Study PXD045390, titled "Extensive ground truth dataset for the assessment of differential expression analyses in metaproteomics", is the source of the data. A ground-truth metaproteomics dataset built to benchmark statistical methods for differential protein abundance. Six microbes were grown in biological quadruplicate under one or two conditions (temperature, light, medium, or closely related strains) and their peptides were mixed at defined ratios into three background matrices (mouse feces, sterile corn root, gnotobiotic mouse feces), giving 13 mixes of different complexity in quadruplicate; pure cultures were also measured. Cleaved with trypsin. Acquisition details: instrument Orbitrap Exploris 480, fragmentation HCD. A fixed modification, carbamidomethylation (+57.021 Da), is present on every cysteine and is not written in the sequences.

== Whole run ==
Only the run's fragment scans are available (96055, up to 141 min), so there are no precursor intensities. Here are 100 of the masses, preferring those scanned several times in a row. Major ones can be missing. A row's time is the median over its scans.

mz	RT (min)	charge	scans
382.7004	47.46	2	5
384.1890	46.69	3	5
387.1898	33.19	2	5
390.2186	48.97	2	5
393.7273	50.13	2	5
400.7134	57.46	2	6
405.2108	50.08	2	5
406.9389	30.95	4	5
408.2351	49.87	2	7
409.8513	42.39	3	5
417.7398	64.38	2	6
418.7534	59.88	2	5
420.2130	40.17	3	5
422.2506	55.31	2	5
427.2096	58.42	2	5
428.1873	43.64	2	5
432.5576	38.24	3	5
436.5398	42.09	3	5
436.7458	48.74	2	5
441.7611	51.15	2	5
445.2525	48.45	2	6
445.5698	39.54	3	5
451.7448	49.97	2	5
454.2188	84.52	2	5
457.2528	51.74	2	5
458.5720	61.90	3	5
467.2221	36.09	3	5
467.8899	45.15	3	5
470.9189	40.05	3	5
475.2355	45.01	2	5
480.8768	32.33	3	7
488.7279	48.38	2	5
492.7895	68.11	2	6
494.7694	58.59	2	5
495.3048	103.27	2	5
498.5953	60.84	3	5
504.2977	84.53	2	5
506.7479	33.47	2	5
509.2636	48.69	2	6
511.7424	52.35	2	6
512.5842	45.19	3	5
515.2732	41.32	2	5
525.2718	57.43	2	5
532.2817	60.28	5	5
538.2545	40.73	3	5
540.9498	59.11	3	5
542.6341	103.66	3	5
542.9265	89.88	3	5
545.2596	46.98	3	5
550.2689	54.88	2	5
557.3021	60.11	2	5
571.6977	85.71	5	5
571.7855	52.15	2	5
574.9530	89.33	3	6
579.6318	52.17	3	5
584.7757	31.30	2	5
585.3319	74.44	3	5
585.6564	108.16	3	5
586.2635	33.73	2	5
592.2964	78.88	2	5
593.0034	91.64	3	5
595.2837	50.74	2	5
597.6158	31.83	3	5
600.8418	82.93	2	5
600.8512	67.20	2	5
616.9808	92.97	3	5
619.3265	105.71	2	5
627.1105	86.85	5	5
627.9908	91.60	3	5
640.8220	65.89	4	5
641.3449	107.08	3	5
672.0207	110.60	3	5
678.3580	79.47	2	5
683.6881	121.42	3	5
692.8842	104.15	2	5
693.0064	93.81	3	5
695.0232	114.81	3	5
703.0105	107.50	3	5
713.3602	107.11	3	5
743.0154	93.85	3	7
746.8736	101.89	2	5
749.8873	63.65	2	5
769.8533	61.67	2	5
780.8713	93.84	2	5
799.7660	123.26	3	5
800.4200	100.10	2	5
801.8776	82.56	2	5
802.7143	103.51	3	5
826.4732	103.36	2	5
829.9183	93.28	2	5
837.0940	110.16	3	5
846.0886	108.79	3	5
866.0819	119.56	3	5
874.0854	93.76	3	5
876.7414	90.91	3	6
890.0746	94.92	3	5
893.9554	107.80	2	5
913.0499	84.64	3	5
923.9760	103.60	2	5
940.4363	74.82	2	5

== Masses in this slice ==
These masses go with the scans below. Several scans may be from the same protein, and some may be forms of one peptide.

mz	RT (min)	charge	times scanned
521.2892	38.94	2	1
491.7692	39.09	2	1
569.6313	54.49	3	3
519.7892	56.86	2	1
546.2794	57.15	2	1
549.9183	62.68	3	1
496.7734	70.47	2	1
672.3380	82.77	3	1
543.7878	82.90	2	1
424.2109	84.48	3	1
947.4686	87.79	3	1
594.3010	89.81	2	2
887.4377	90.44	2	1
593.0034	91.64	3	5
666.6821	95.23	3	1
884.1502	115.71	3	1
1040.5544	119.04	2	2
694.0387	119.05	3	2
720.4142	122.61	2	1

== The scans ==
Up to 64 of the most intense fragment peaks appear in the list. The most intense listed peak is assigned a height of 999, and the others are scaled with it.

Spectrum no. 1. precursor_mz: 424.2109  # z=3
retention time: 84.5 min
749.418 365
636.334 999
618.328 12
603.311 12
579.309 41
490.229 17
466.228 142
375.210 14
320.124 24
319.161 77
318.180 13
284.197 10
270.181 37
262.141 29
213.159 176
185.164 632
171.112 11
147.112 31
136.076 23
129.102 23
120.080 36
Annotated peaks: nothing assigned
Rank 1: none found
Some peaks fit a peptide that may have been co-isolated: VLGLFGDK (2+), giving 147.112 y1; 213.159 b2; 262.141 y2; 270.181 b3; 319.161 y3; 466.228 y4; 579.309 y5; 636.334 y6; 749.418 y7

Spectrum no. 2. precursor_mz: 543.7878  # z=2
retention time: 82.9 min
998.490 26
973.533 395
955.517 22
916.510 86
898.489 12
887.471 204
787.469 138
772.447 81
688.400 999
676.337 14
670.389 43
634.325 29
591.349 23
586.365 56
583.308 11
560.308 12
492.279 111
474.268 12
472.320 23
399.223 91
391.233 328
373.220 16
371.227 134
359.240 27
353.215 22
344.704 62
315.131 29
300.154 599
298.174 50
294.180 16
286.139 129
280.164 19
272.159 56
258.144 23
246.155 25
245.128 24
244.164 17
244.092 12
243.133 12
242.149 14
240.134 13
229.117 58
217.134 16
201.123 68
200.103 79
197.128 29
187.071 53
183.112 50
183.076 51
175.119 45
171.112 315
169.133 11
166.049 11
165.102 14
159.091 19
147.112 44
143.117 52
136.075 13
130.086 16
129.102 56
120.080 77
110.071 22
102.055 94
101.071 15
Annotated peaks: 175.119 y1; 246.155 y2; 359.240 y3; 472.320 y4; 586.365 y5; 772.447 y6; 887.471 y7; 200.103 b2; 315.131 b3; 998.490 y8-NH3; 183.076 b2-NH3; 101.071 imm Q; 159.091 imm W
Rank 1: AQDWNLLAR
Match confidence: 0.90
Next best: none close
Apparently also in the isolation window: IGEVPVTPFK (2+), giving 147.112 y1; 171.112 b2; 294.180 y2; 300.154 b3; 391.233 y3; 399.223 b4; 492.279 y4; 591.349 y5; 688.400 y6; 787.469 y7; 916.510 y8; 973.533 y9

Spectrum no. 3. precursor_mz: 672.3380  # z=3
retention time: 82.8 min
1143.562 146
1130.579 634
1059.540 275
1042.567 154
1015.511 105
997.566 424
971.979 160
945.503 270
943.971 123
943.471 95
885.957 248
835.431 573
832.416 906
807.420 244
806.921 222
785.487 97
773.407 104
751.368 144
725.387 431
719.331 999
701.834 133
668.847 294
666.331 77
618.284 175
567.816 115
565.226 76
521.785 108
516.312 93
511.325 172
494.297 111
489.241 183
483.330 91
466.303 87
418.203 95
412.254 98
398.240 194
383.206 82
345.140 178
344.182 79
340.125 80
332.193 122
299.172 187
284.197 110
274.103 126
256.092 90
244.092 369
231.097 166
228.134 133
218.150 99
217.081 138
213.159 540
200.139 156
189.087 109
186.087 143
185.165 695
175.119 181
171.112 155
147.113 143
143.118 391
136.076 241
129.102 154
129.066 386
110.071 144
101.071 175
Annotated peaks: 147.113 y1; 218.150 y2; 332.193 y3; 516.312 y5; 785.487 y8; 997.566 y10; 567.816 y11 2+; 668.847 y13 2+; 725.387 y14 2+; 806.921 y15 2+; 835.431 y16 2+; 885.957 y17 2+; 943.471 y18 2+; 971.979 y19 2+; 129.066 b2; 244.092 b3; 345.140 b4; 565.226 b6; 129.102 y1-H2O; 200.139 y2-H2O; 101.071 a2; 666.331 precursor-NH3 3+; 228.134 GVA internal; 256.092 GDT-H2O internal; 274.103 GDT internal; 299.172 ALN internal; 340.125 SDH internal; 110.071 imm H; 136.076 imm Y; 807.420 y15 2+ isotope; 943.971 y18 2+ isotope
Rank 1: AGDTGYISDHPDIGVALNAK via the M+1 peak
Match confidence: 0.90
Next best: none close
Apparently also in the isolation window: LVANLITEAGADR (2+), giving 175.119 y1; 213.159 b2; 284.197 b3; 398.240 b4; 418.203 y4; 489.241 y5; 511.325 b5; 618.284 y6; 719.331 y7; 832.416 y8; 945.503 y9; 1059.540 y10; 1130.579 y11

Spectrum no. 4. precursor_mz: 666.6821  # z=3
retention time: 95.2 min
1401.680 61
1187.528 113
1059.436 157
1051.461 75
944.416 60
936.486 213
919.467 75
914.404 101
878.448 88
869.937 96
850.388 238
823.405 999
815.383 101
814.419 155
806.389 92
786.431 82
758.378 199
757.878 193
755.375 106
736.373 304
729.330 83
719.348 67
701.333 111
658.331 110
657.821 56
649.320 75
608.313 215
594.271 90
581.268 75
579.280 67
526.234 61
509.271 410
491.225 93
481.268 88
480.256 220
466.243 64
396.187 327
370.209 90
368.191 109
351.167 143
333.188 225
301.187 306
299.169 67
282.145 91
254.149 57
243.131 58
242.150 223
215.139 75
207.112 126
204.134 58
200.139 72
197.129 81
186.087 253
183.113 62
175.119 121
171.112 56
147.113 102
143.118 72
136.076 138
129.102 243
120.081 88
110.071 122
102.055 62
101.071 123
Annotated peaks: 175.119 y1; 466.243 y3; 581.268 y4; 944.416 y7; 1059.436 y8; 1187.528 y9; 594.271 y9 2+; 701.333 y11 2+; 757.878 y12 2+; 814.419 y13 2+; 878.448 y14 2+; 242.150 b3; 370.209 b4; 869.937 y14-NH3 2+; 101.071 a2; 299.169 GLQ internal; 102.055 imm E; 120.081 imm F; 136.076 imm Y; 758.378 y12 2+ isotope
Rank 1: AGLQIITIKDESFDQYR via the M+1 peak
Match confidence: 0.99
Next best: none close

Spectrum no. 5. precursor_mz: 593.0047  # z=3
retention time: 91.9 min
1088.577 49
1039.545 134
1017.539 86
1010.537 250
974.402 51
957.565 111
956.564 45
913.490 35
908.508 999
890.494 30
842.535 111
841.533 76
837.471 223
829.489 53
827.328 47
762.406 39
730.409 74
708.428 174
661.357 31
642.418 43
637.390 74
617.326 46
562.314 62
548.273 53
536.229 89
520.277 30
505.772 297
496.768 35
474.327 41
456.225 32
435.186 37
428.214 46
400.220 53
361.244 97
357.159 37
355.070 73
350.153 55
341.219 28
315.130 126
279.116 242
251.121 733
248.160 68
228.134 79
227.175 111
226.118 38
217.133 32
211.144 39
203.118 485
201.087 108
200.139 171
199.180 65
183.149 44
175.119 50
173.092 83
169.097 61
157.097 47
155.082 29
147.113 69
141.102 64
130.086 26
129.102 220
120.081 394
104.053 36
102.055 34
Annotated peaks: 175.119 y1; 913.490 y9; 1010.537 y10; 505.772 y10 2+; 562.314 y11 2+; 201.087 b2; 315.130 b3; 428.214 b4; 496.768 y10-H2O 2+; 173.092 a2; 400.220 a4; 102.055 imm E
Rank 1: AENILLIPGTSSVGHLR
Match confidence: 0.90
Next best: none close
Apparently also in the isolation window: FMAEAYILTK (2+), giving 147.113 y1; 248.160 y2; 279.116 b2; 350.153 b3; 361.244 y3; 474.327 y4; 637.390 y5; 708.428 y6; 837.471 y7; 908.508 y8; 1039.545 y9

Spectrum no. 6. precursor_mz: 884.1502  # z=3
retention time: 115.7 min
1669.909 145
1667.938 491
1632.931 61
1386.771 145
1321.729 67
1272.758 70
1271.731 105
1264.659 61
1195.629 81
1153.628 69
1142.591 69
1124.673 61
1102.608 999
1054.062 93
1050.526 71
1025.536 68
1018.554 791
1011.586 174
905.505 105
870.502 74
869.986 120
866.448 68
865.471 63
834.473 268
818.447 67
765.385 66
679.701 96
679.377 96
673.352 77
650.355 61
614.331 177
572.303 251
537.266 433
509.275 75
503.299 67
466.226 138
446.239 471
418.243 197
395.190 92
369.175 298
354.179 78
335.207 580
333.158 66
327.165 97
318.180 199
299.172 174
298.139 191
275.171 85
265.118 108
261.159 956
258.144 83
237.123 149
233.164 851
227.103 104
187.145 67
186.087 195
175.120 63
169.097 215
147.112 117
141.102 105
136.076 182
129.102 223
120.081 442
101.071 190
Annotated peaks: 147.112 y1; 275.171 y2; 572.303 y5; 673.352 y6; 1011.586 y9; 1124.673 y10; 1271.731 y11; 1386.771 y12; 1667.938 y15; 834.473 y15 2+; 869.986 y16 2+; 905.505 y17 2+; 1018.554 y19 2+; 1054.062 y20 2+; 1102.608 y21 2+; 261.159 b2; 318.180 b3; 446.239 b4; 614.331 b6; 129.102 y1-H2O; 258.144 y2-NH3; 865.471 y8-H2O; 866.448 y8-NH3; 233.164 a2; 418.243 a4; 141.102 PA-CO internal; 169.097 PA internal; 186.087 GQ internal; 227.103 PE internal; 298.139 APE internal; 299.172 LGQ internal; 354.179 GQPA internal; 369.175 APEA internal; 395.190 PAPE internal; 466.226 PAPEA internal; 537.266 PAPEAA internal; 101.071 imm Q; 120.081 imm F
Rank 1: FLGQPAPEAAPAIDFIKPLTPAEQK via the M+1 peak
Match confidence: 0.99
Next best: none close

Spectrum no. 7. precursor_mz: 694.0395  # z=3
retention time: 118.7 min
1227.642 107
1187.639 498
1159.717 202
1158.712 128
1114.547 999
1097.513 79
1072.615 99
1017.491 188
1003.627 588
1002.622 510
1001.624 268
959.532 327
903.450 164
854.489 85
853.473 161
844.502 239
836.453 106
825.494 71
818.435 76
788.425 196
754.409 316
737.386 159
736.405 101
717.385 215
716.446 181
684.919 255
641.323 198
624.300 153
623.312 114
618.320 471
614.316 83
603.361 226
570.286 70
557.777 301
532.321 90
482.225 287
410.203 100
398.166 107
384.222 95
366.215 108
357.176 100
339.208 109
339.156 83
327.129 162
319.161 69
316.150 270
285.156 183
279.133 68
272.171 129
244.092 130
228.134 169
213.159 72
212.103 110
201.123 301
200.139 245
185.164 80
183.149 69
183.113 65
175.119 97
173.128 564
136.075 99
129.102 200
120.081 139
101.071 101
Annotated peaks: 175.119 y1; 618.320 y5; 717.385 y6; 788.425 y7; 903.450 y8; 1017.491 y9; 1114.547 y10; 557.777 y10 2+; 1227.642 y11; 614.316 y11 2+; 244.092 b2; 357.176 b3; 570.286 b6; 641.323 b7; 754.409 b8; 853.473 b9; 1097.513 y10-NH3; 818.435 y16-NH3 2+; 410.203 b4-H2O; 482.225 b5-NH3; 623.312 b7-H2O; 624.300 b7-NH3; 736.405 b8-H2O; 737.386 b8-NH3; 836.453 b9-NH3; 185.164 LV-CO internal; 200.139 NL-CO internal; 212.103 PN internal; 213.159 LV internal; 228.134 NL internal; 285.156 AAAA internal; 316.150 VSE internal; 327.129 PND internal; 398.166 PNDA internal
Rank 1: ENLAAAALVLPNDAVSELNR
Match confidence: 0.98
Next best: none close

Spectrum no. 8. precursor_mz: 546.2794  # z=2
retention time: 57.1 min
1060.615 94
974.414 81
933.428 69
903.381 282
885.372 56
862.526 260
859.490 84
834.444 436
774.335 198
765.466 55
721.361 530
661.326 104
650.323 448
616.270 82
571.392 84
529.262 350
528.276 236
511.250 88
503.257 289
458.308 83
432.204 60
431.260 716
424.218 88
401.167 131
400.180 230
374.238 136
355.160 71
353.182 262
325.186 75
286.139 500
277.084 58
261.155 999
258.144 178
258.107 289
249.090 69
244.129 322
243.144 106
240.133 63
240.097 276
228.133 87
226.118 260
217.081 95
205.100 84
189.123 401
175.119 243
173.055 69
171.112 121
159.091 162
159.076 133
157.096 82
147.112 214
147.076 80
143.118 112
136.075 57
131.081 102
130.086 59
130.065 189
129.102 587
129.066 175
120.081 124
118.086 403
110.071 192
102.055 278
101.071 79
Annotated peaks: 175.119 y1; 503.257 y4; 650.323 y5; 721.361 y6; 834.444 y7; 258.107 b2; 240.097 b2-H2O; 353.182 b3-H2O; 424.218 b4-H2O; 102.055 a1; 101.071 imm Q; 120.081 imm F
Rank 1: EQLAFAQER
Match confidence: 0.99
Next best: none close
Apparently also in the isolation window: M[+15.9949]EDGQPTPGHLVIAR (3+), giving 277.084 b2; 458.308 y4; 571.392 y5; 765.466 y7; 862.526 y8

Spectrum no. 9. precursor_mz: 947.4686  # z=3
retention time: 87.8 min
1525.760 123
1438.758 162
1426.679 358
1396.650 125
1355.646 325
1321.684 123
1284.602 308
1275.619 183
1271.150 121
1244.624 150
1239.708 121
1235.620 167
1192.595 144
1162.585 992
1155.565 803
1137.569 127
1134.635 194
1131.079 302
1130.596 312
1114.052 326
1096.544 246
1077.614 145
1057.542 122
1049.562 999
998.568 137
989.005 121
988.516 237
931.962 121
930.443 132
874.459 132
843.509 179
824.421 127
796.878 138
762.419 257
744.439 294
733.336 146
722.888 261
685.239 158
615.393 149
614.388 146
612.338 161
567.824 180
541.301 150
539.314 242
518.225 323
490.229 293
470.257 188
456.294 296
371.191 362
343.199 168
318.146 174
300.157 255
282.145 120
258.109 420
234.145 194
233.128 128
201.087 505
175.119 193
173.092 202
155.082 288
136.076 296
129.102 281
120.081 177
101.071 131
Annotated peaks: 175.119 y1; 744.439 y6; 843.509 y7; 1077.614 y9; 539.314 y9 2+; 1134.635 y10; 567.824 y10 2+; 722.888 y12 2+; 931.962 y16 2+; 988.516 y17 2+; 1114.052 y19 2+; 1235.620 y22 2+; 1271.150 y23 2+; 201.087 b2; 300.157 b3; 371.191 b4; 1396.650 b14; 282.145 b3-H2O; 173.092 a2; 343.199 a4; 318.146 YGP internal; 101.071 imm Q; 120.081 imm F; 136.076 imm Y
Rank 1: EAVASGVNHIDTSDFYGPHVTNQIIR
Match confidence: 0.90
Next best: none close

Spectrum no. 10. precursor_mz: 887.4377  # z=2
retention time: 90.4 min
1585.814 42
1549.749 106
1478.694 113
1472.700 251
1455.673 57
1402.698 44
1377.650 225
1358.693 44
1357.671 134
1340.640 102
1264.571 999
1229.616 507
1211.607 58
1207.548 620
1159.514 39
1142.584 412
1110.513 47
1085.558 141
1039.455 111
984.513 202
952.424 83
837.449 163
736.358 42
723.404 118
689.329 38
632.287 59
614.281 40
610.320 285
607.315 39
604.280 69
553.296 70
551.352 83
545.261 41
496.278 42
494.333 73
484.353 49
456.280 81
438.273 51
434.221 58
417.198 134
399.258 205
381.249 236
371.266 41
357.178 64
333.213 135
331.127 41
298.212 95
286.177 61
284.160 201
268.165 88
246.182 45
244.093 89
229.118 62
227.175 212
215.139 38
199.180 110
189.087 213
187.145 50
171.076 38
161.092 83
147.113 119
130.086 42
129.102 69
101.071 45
Annotated peaks: 147.113 y1; 246.182 y2; 333.213 y3; 496.278 y4; 553.296 y5; 610.320 y6; 723.404 y7; 837.449 y8; 984.513 y9; 1085.558 y10; 1142.584 y11; 1229.616 y12; 1357.671 y13; 1472.700 y14; 189.087 b2; 417.198 b4; 545.261 b5; 632.287 b6; 129.102 y1-H2O; 130.086 y1-NH3; 1211.607 y12-H2O; 1340.640 y13-NH3; 1455.673 y14-NH3; 171.076 b2-H2O; 284.160 b3-H2O; 614.281 b6-H2O; 161.092 a2; 187.145 TI-CO internal; 215.139 TI internal; 229.118 ID internal; 244.093 DQ internal; 331.127 DQS internal; 357.178 IDQ internal; 101.071 imm Q
Rank 1: STIDQSGTFNLGGYSVK
Match confidence: 0.99
Next best: none close

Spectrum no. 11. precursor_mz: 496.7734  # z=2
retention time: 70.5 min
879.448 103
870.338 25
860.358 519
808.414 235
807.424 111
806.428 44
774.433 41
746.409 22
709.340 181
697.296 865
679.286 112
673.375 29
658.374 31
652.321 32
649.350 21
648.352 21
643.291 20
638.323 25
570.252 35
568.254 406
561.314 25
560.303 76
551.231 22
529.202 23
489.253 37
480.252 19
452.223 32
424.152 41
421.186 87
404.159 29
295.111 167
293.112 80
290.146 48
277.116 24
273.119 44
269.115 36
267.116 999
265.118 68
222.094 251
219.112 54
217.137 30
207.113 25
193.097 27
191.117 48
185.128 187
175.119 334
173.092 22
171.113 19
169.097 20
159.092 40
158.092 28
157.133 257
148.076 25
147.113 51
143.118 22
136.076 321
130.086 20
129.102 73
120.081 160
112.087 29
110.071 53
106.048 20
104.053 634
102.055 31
Annotated peaks: 175.119 y1; 489.253 y3; 652.321 y4; 709.340 y5; 808.414 y6; 879.448 y7; 185.128 b2; 158.092 y1-NH3; 157.133 a2; 112.087 imm R-NH3; 136.076 imm Y; 159.092 imm W
Rank 1: LAVGYWQR
Match confidence: 0.85
Next best: none close
Apparently also in the isolation window: MYEFMDR (2+), giving 290.146 y2; 295.111 b2; 421.186 y3; 424.152 b3; 568.254 y4; 697.296 y5; 860.358 y6

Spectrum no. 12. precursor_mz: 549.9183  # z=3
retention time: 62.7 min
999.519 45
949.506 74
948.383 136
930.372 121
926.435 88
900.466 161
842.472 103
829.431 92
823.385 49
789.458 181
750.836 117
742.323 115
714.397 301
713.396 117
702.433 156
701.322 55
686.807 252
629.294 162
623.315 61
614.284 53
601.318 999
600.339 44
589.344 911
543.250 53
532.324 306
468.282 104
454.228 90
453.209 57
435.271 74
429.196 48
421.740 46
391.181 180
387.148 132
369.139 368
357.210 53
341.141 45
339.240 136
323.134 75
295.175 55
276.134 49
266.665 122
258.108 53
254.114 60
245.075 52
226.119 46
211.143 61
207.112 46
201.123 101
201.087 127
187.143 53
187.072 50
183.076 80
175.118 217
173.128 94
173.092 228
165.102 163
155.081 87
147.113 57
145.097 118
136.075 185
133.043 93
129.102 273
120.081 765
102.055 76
Annotated peaks: 175.118 y1; 453.209 y3; 623.315 y5; 823.385 y7; 629.294 y10 2+; 686.807 y11 2+; 750.836 y12 2+; 276.134 b2; 742.323 y12-NH3 2+; 258.108 EAG internal; 102.055 imm E; 120.081 imm F; 136.075 imm Y
Rank 1: FQDYRDEAGLYDR
Match confidence: 0.99
Next best: none close
Apparently also in the isolation window: AKDNNASCSIGPFIR (3+), giving 435.271 y3; 532.324 y4; 543.250 b5; 589.344 y5; 614.284 b6; 701.322 b7; 789.458 y7; 948.383 b9

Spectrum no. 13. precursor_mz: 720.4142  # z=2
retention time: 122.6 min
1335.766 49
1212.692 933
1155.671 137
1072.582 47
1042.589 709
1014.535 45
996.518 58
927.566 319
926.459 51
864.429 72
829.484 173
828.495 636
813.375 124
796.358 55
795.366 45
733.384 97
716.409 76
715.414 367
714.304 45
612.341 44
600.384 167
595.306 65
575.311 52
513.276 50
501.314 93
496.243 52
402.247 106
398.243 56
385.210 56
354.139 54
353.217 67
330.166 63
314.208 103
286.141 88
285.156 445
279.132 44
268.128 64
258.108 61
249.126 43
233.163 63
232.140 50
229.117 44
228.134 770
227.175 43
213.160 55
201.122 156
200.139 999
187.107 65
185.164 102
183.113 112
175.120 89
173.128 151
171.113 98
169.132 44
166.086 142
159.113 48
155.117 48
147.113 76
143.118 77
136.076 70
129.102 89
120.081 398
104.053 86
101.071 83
Annotated peaks: 175.120 y1; 402.247 y3; 501.314 y4; 600.384 y5; 715.414 y6; 828.495 y7; 927.566 y8; 1042.589 y9; 1155.671 y10; 1212.692 y11; 228.134 b2; 285.156 b3; 398.243 b4; 513.276 b5; 612.341 b6; 268.128 b3-NH3; 496.243 b5-NH3; 595.306 b6-NH3; 200.139 a2; 143.118 LG-CO internal; 171.113 LG internal; 185.164 VL-CO internal; 201.122 LD-CO internal; 213.160 VL internal; 229.117 LD internal; 286.141 GLD internal; 385.210 GLDV internal
Rank 1: NLGLDVLDVVNLR
Match confidence: 0.99
Next best: none close

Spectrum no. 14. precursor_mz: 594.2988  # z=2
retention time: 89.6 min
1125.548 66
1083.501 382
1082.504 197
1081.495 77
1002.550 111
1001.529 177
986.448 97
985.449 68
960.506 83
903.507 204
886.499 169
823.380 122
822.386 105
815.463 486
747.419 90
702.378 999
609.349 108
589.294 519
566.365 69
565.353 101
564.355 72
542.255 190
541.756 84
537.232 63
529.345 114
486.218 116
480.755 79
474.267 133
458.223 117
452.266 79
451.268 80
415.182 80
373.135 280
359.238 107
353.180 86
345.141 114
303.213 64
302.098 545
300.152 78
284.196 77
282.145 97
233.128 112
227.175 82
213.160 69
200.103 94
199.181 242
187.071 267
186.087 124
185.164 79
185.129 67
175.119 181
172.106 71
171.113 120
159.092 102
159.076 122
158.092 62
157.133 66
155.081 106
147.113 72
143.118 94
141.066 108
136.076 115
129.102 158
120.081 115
Annotated peaks: 175.119 y1; 359.238 y3; 474.267 y4; 589.294 y5; 702.378 y6; 815.463 y7; 886.499 y8; 1001.529 y9; 187.071 b2; 302.098 b3; 373.135 b4; 486.218 b5; 158.092 y1-NH3; 159.076 a2; 345.141 a4; 458.223 a5; 157.133 AL-CO internal; 185.129 AL internal; 199.181 LI-CO internal; 227.175 LI internal; 415.182 DDAL internal
Rank 1: ADDALIDDLAR
Match confidence: 0.99
Next best: none close

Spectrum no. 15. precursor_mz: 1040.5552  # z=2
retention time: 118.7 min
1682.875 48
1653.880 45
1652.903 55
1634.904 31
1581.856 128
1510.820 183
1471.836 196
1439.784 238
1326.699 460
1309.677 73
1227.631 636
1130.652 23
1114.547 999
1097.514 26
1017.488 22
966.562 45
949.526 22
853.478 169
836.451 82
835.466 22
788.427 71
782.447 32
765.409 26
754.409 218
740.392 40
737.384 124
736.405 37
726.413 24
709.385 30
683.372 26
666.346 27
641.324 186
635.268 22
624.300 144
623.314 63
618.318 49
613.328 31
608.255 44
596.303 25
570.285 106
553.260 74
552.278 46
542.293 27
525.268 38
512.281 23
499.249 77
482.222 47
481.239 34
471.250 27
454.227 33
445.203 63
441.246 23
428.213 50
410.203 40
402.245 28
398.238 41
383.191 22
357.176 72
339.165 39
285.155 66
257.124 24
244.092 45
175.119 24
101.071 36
Same neutral mass as scan 7, in a different charge state and at about the same time. The peaks in common include that scan's b8, b9, y1, y5, y7, y9, y10 and y11.
Annotated peaks: 175.119 y1; 402.245 y3; 618.318 y5; 788.427 y7; 1017.488 y9; 1114.547 y10; 1227.631 y11; 1326.699 y12; 1439.784 y13; 1510.820 y14; 1581.856 y15; 1652.903 y16; 244.092 b2; 357.176 b3; 428.213 b4; 499.249 b5; 570.285 b6; 641.324 b7; 754.409 b8; 853.478 b9; 966.562 b10; 1097.514 y10-NH3; 1309.677 y12-NH3; 339.165 b3-H2O; 410.203 b4-H2O; 481.239 b5-H2O; 482.222 b5-NH3; 552.278 b6-H2O; 553.260 b6-NH3; 623.314 b7-H2O; 624.300 b7-NH3; 737.384 b8-NH3; 835.466 b9-H2O; 836.451 b9-NH3; 949.526 b10-NH3; 542.293 a6; 613.328 a7; 726.413 a8; 285.155 AAAA internal
Rank 1: ENLAAAALVLPNDAVSELNR
Match confidence: 0.98
Next best: none close

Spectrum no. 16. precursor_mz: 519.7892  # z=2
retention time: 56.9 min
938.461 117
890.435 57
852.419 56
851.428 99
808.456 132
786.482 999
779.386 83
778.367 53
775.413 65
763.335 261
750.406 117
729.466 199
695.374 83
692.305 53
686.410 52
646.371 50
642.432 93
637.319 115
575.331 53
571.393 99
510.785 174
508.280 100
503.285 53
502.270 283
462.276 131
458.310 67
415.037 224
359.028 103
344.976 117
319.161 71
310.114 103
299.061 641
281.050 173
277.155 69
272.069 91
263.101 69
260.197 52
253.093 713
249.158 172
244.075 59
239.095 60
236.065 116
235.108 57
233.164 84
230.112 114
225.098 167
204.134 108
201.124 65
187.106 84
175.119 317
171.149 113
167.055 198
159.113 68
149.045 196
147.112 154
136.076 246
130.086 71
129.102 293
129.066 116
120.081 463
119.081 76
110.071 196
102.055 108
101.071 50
Annotated peaks: 175.119 y1; 458.310 y4; 571.393 y5; 642.432 y6; 729.466 y7; 786.482 y8; 462.276 y9 2+; 253.093 b2; 310.114 b3; 225.098 a2; 510.785 precursor-H2O 2+; 110.071 imm H
Rank 1: DHGSALAVLR
Match confidence: 0.99
Next best: none close

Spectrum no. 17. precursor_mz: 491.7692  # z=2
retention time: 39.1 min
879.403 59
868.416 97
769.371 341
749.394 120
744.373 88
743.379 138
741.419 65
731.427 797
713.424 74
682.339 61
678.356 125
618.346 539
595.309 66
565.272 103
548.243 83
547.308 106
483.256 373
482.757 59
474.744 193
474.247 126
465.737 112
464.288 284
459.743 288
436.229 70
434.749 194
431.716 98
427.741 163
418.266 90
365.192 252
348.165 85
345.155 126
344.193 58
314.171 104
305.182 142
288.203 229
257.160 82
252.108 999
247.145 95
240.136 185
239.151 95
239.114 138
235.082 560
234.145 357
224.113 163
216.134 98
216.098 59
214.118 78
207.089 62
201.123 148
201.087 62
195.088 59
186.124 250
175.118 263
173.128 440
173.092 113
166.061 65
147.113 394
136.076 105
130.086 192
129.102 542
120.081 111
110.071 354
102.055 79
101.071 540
Annotated peaks: 147.113 y1; 234.145 y2; 305.182 y3; 418.266 y4; 547.308 y5; 618.346 y6; 731.427 y7; 434.749 y8 2+; 252.108 b2; 365.192 b3; 436.229 b4; 565.272 b5; 678.356 b6; 749.394 b7; 129.102 y1-H2O; 130.086 y1-NH3; 216.134 y2-H2O; 201.123 y4-NH3 2+; 713.424 y7-H2O; 235.082 b2-NH3; 348.165 b3-NH3; 548.243 b5-NH3; 224.113 a2; 483.256 precursor-NH3 2+; 173.092 AE-CO internal; 201.087 AE internal; 314.171 LAE internal; 102.055 imm E; 110.071 imm H
Rank 1: NHLAELASK
Match confidence: 0.99
Next best: none close

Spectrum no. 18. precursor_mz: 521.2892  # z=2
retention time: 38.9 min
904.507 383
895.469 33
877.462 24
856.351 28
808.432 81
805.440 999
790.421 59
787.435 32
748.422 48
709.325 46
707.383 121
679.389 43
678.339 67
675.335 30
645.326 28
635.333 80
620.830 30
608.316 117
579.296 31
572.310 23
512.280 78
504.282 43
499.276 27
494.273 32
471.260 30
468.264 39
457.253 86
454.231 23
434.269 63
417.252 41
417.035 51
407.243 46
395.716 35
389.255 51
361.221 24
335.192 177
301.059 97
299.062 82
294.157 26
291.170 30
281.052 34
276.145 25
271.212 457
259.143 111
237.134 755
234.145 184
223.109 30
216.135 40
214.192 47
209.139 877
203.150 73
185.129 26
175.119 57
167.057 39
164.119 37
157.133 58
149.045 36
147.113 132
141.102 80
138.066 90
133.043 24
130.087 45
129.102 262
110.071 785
Annotated peaks: 147.113 y1; 234.145 y2; 335.192 y3; 635.333 y6; 748.422 y7; 805.440 y8; 904.507 y9; 237.134 b2; 294.157 b3; 407.243 b4; 494.273 b5; 608.316 b6; 707.383 b7; 808.432 b8; 895.469 b9; 129.102 y1-H2O; 130.087 y1-NH3; 216.135 y2-H2O; 787.435 y8-H2O; 276.145 b3-H2O; 790.421 b8-H2O; 395.716 b8-H2O 2+; 877.462 b9-H2O; 209.139 a2; 679.389 a7; 512.280 precursor-H2O 2+; 110.071 imm H
Rank 1: HVGLSNVTSK
Match confidence: 0.99
Next best: none close

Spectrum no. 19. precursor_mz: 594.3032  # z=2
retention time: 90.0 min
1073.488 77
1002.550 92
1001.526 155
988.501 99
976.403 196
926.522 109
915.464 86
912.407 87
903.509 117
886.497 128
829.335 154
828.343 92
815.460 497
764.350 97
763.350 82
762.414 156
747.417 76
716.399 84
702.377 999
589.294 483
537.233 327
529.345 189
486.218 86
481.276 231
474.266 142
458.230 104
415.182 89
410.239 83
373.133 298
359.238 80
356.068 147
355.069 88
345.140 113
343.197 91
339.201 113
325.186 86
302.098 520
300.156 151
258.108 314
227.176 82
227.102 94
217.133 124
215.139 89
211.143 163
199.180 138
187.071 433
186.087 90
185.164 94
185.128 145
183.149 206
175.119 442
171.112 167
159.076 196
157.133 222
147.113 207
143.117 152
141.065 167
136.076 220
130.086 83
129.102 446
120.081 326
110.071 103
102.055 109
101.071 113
The same precursor as scan 14 and at about the same time. The peaks in common include that scan's y1, y3, y4, y5, y6, y7, y8 and y9.
Annotated peaks: 175.119 y1; 359.238 y3; 474.266 y4; 589.294 y5; 702.377 y6; 815.460 y7; 886.497 y8; 1001.526 y9; 187.071 b2; 302.098 b3; 373.133 b4; 486.218 b5; 159.076 a2; 345.140 a4; 300.156 DAL internal; 415.182 DDAL internal
Rank 1: ADDALIDDLAR
Match confidence: 0.90
Next best: none close

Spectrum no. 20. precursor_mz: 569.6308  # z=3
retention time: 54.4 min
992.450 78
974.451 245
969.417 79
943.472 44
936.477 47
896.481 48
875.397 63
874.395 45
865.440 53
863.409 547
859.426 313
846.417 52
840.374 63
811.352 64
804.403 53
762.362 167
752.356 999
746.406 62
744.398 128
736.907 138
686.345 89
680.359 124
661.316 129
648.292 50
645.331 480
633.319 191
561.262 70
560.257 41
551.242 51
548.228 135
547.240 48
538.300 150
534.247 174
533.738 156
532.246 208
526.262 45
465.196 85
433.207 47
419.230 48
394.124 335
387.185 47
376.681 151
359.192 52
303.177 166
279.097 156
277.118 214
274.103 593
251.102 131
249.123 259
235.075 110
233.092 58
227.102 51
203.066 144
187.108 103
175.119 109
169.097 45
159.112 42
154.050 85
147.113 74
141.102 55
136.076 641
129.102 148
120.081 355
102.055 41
Annotated peaks: nothing assigned
Rank 1: no confident match
Some peaks fit a peptide that may have been co-isolated: YDDVLNDQR (2+), giving 175.119 y1; 279.097 b2; 303.177 y2; 394.124 b3; 532.246 y4; 645.331 y5; 744.398 y6; 859.426 y7; 974.451 y8

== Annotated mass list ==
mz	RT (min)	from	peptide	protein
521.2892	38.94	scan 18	HVGLSNVTSK	Aldo-keto reductase (Q1M760)
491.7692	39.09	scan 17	NHLAELASK	Class I SAM-dependent methyltransferase (A0A8G2MSZ6)
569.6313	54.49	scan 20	no label	-
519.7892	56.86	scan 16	DHGSALAVLR	Aldo-keto reductase (Q1M760)
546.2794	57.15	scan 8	EQLAFAQER	Class I SAM-dependent methyltransferase (A0A8G2MSZ6)
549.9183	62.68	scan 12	FQDYRDEAGLYDR	Class I SAM-dependent methyltransferase (A0A8G2MSZ6)
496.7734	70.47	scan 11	LAVGYWQR	argS
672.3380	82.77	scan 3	AGDTGYISDHPDIGVALNAK via the M+1 peak	Probable sugar-binding periplasmic protein (Q1MDY1)
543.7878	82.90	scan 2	AQDWNLLAR	Class I SAM-dependent methyltransferase (A0A8G2MSZ6)
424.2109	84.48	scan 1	no label	-
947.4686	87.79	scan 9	EAVASGVNHIDTSDFYGPHVTNQIIR	Aldo-keto reductase (Q1M760)
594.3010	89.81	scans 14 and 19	ADDALIDDLAR	Aldo-keto reductase (Q1M760)
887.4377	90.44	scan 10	STIDQSGTFNLGGYSVK	Aldo-keto reductase (Q1M760)
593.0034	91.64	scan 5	AENILLIPGTSSVGHLR	Aldo-keto reductase (Q1M760)
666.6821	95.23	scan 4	AGLQIITIKDESFDQYR via the M+1 peak	Class I SAM-dependent methyltransferase (A0A8G2MSZ6)
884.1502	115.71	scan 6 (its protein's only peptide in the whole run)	FLGQPAPEAAPAIDFIKPLTPAEQK via the M+1 peak	Cell envelope protein (Q1MES9) (rests on one peptide)
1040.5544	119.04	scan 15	ENLAAAALVLPNDAVSELNR	Aldo-keto reductase (Q1M760)
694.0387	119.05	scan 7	ENLAAAALVLPNDAVSELNR	Aldo-keto reductase (Q1M760)
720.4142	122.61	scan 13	NLGLDVLDVVNLR	Aldo-keto reductase (Q1M760)

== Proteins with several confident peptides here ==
- Scans 2, 4, 8, 12 and 17: 5 peptides of Class I SAM-dependent methyltransferase (E0H31_09225, A0A8G2MSZ6, Rhizobium leguminosarum). These scans cover residues 4-12, 237-245, 259-271, 303-319 and 339-347 of its 419 residues.
- Scans 5, 7, 9, 10, 13, 14, 15, 16, 18 and 19: 8 peptides of Aldo-keto reductase (pRL100446, Q1M760, Rhizobium johnstonii). These scans cover residues 2-18, 38-73, 118-130, 161-170, 194-204 and 249-285 of its 291 residues.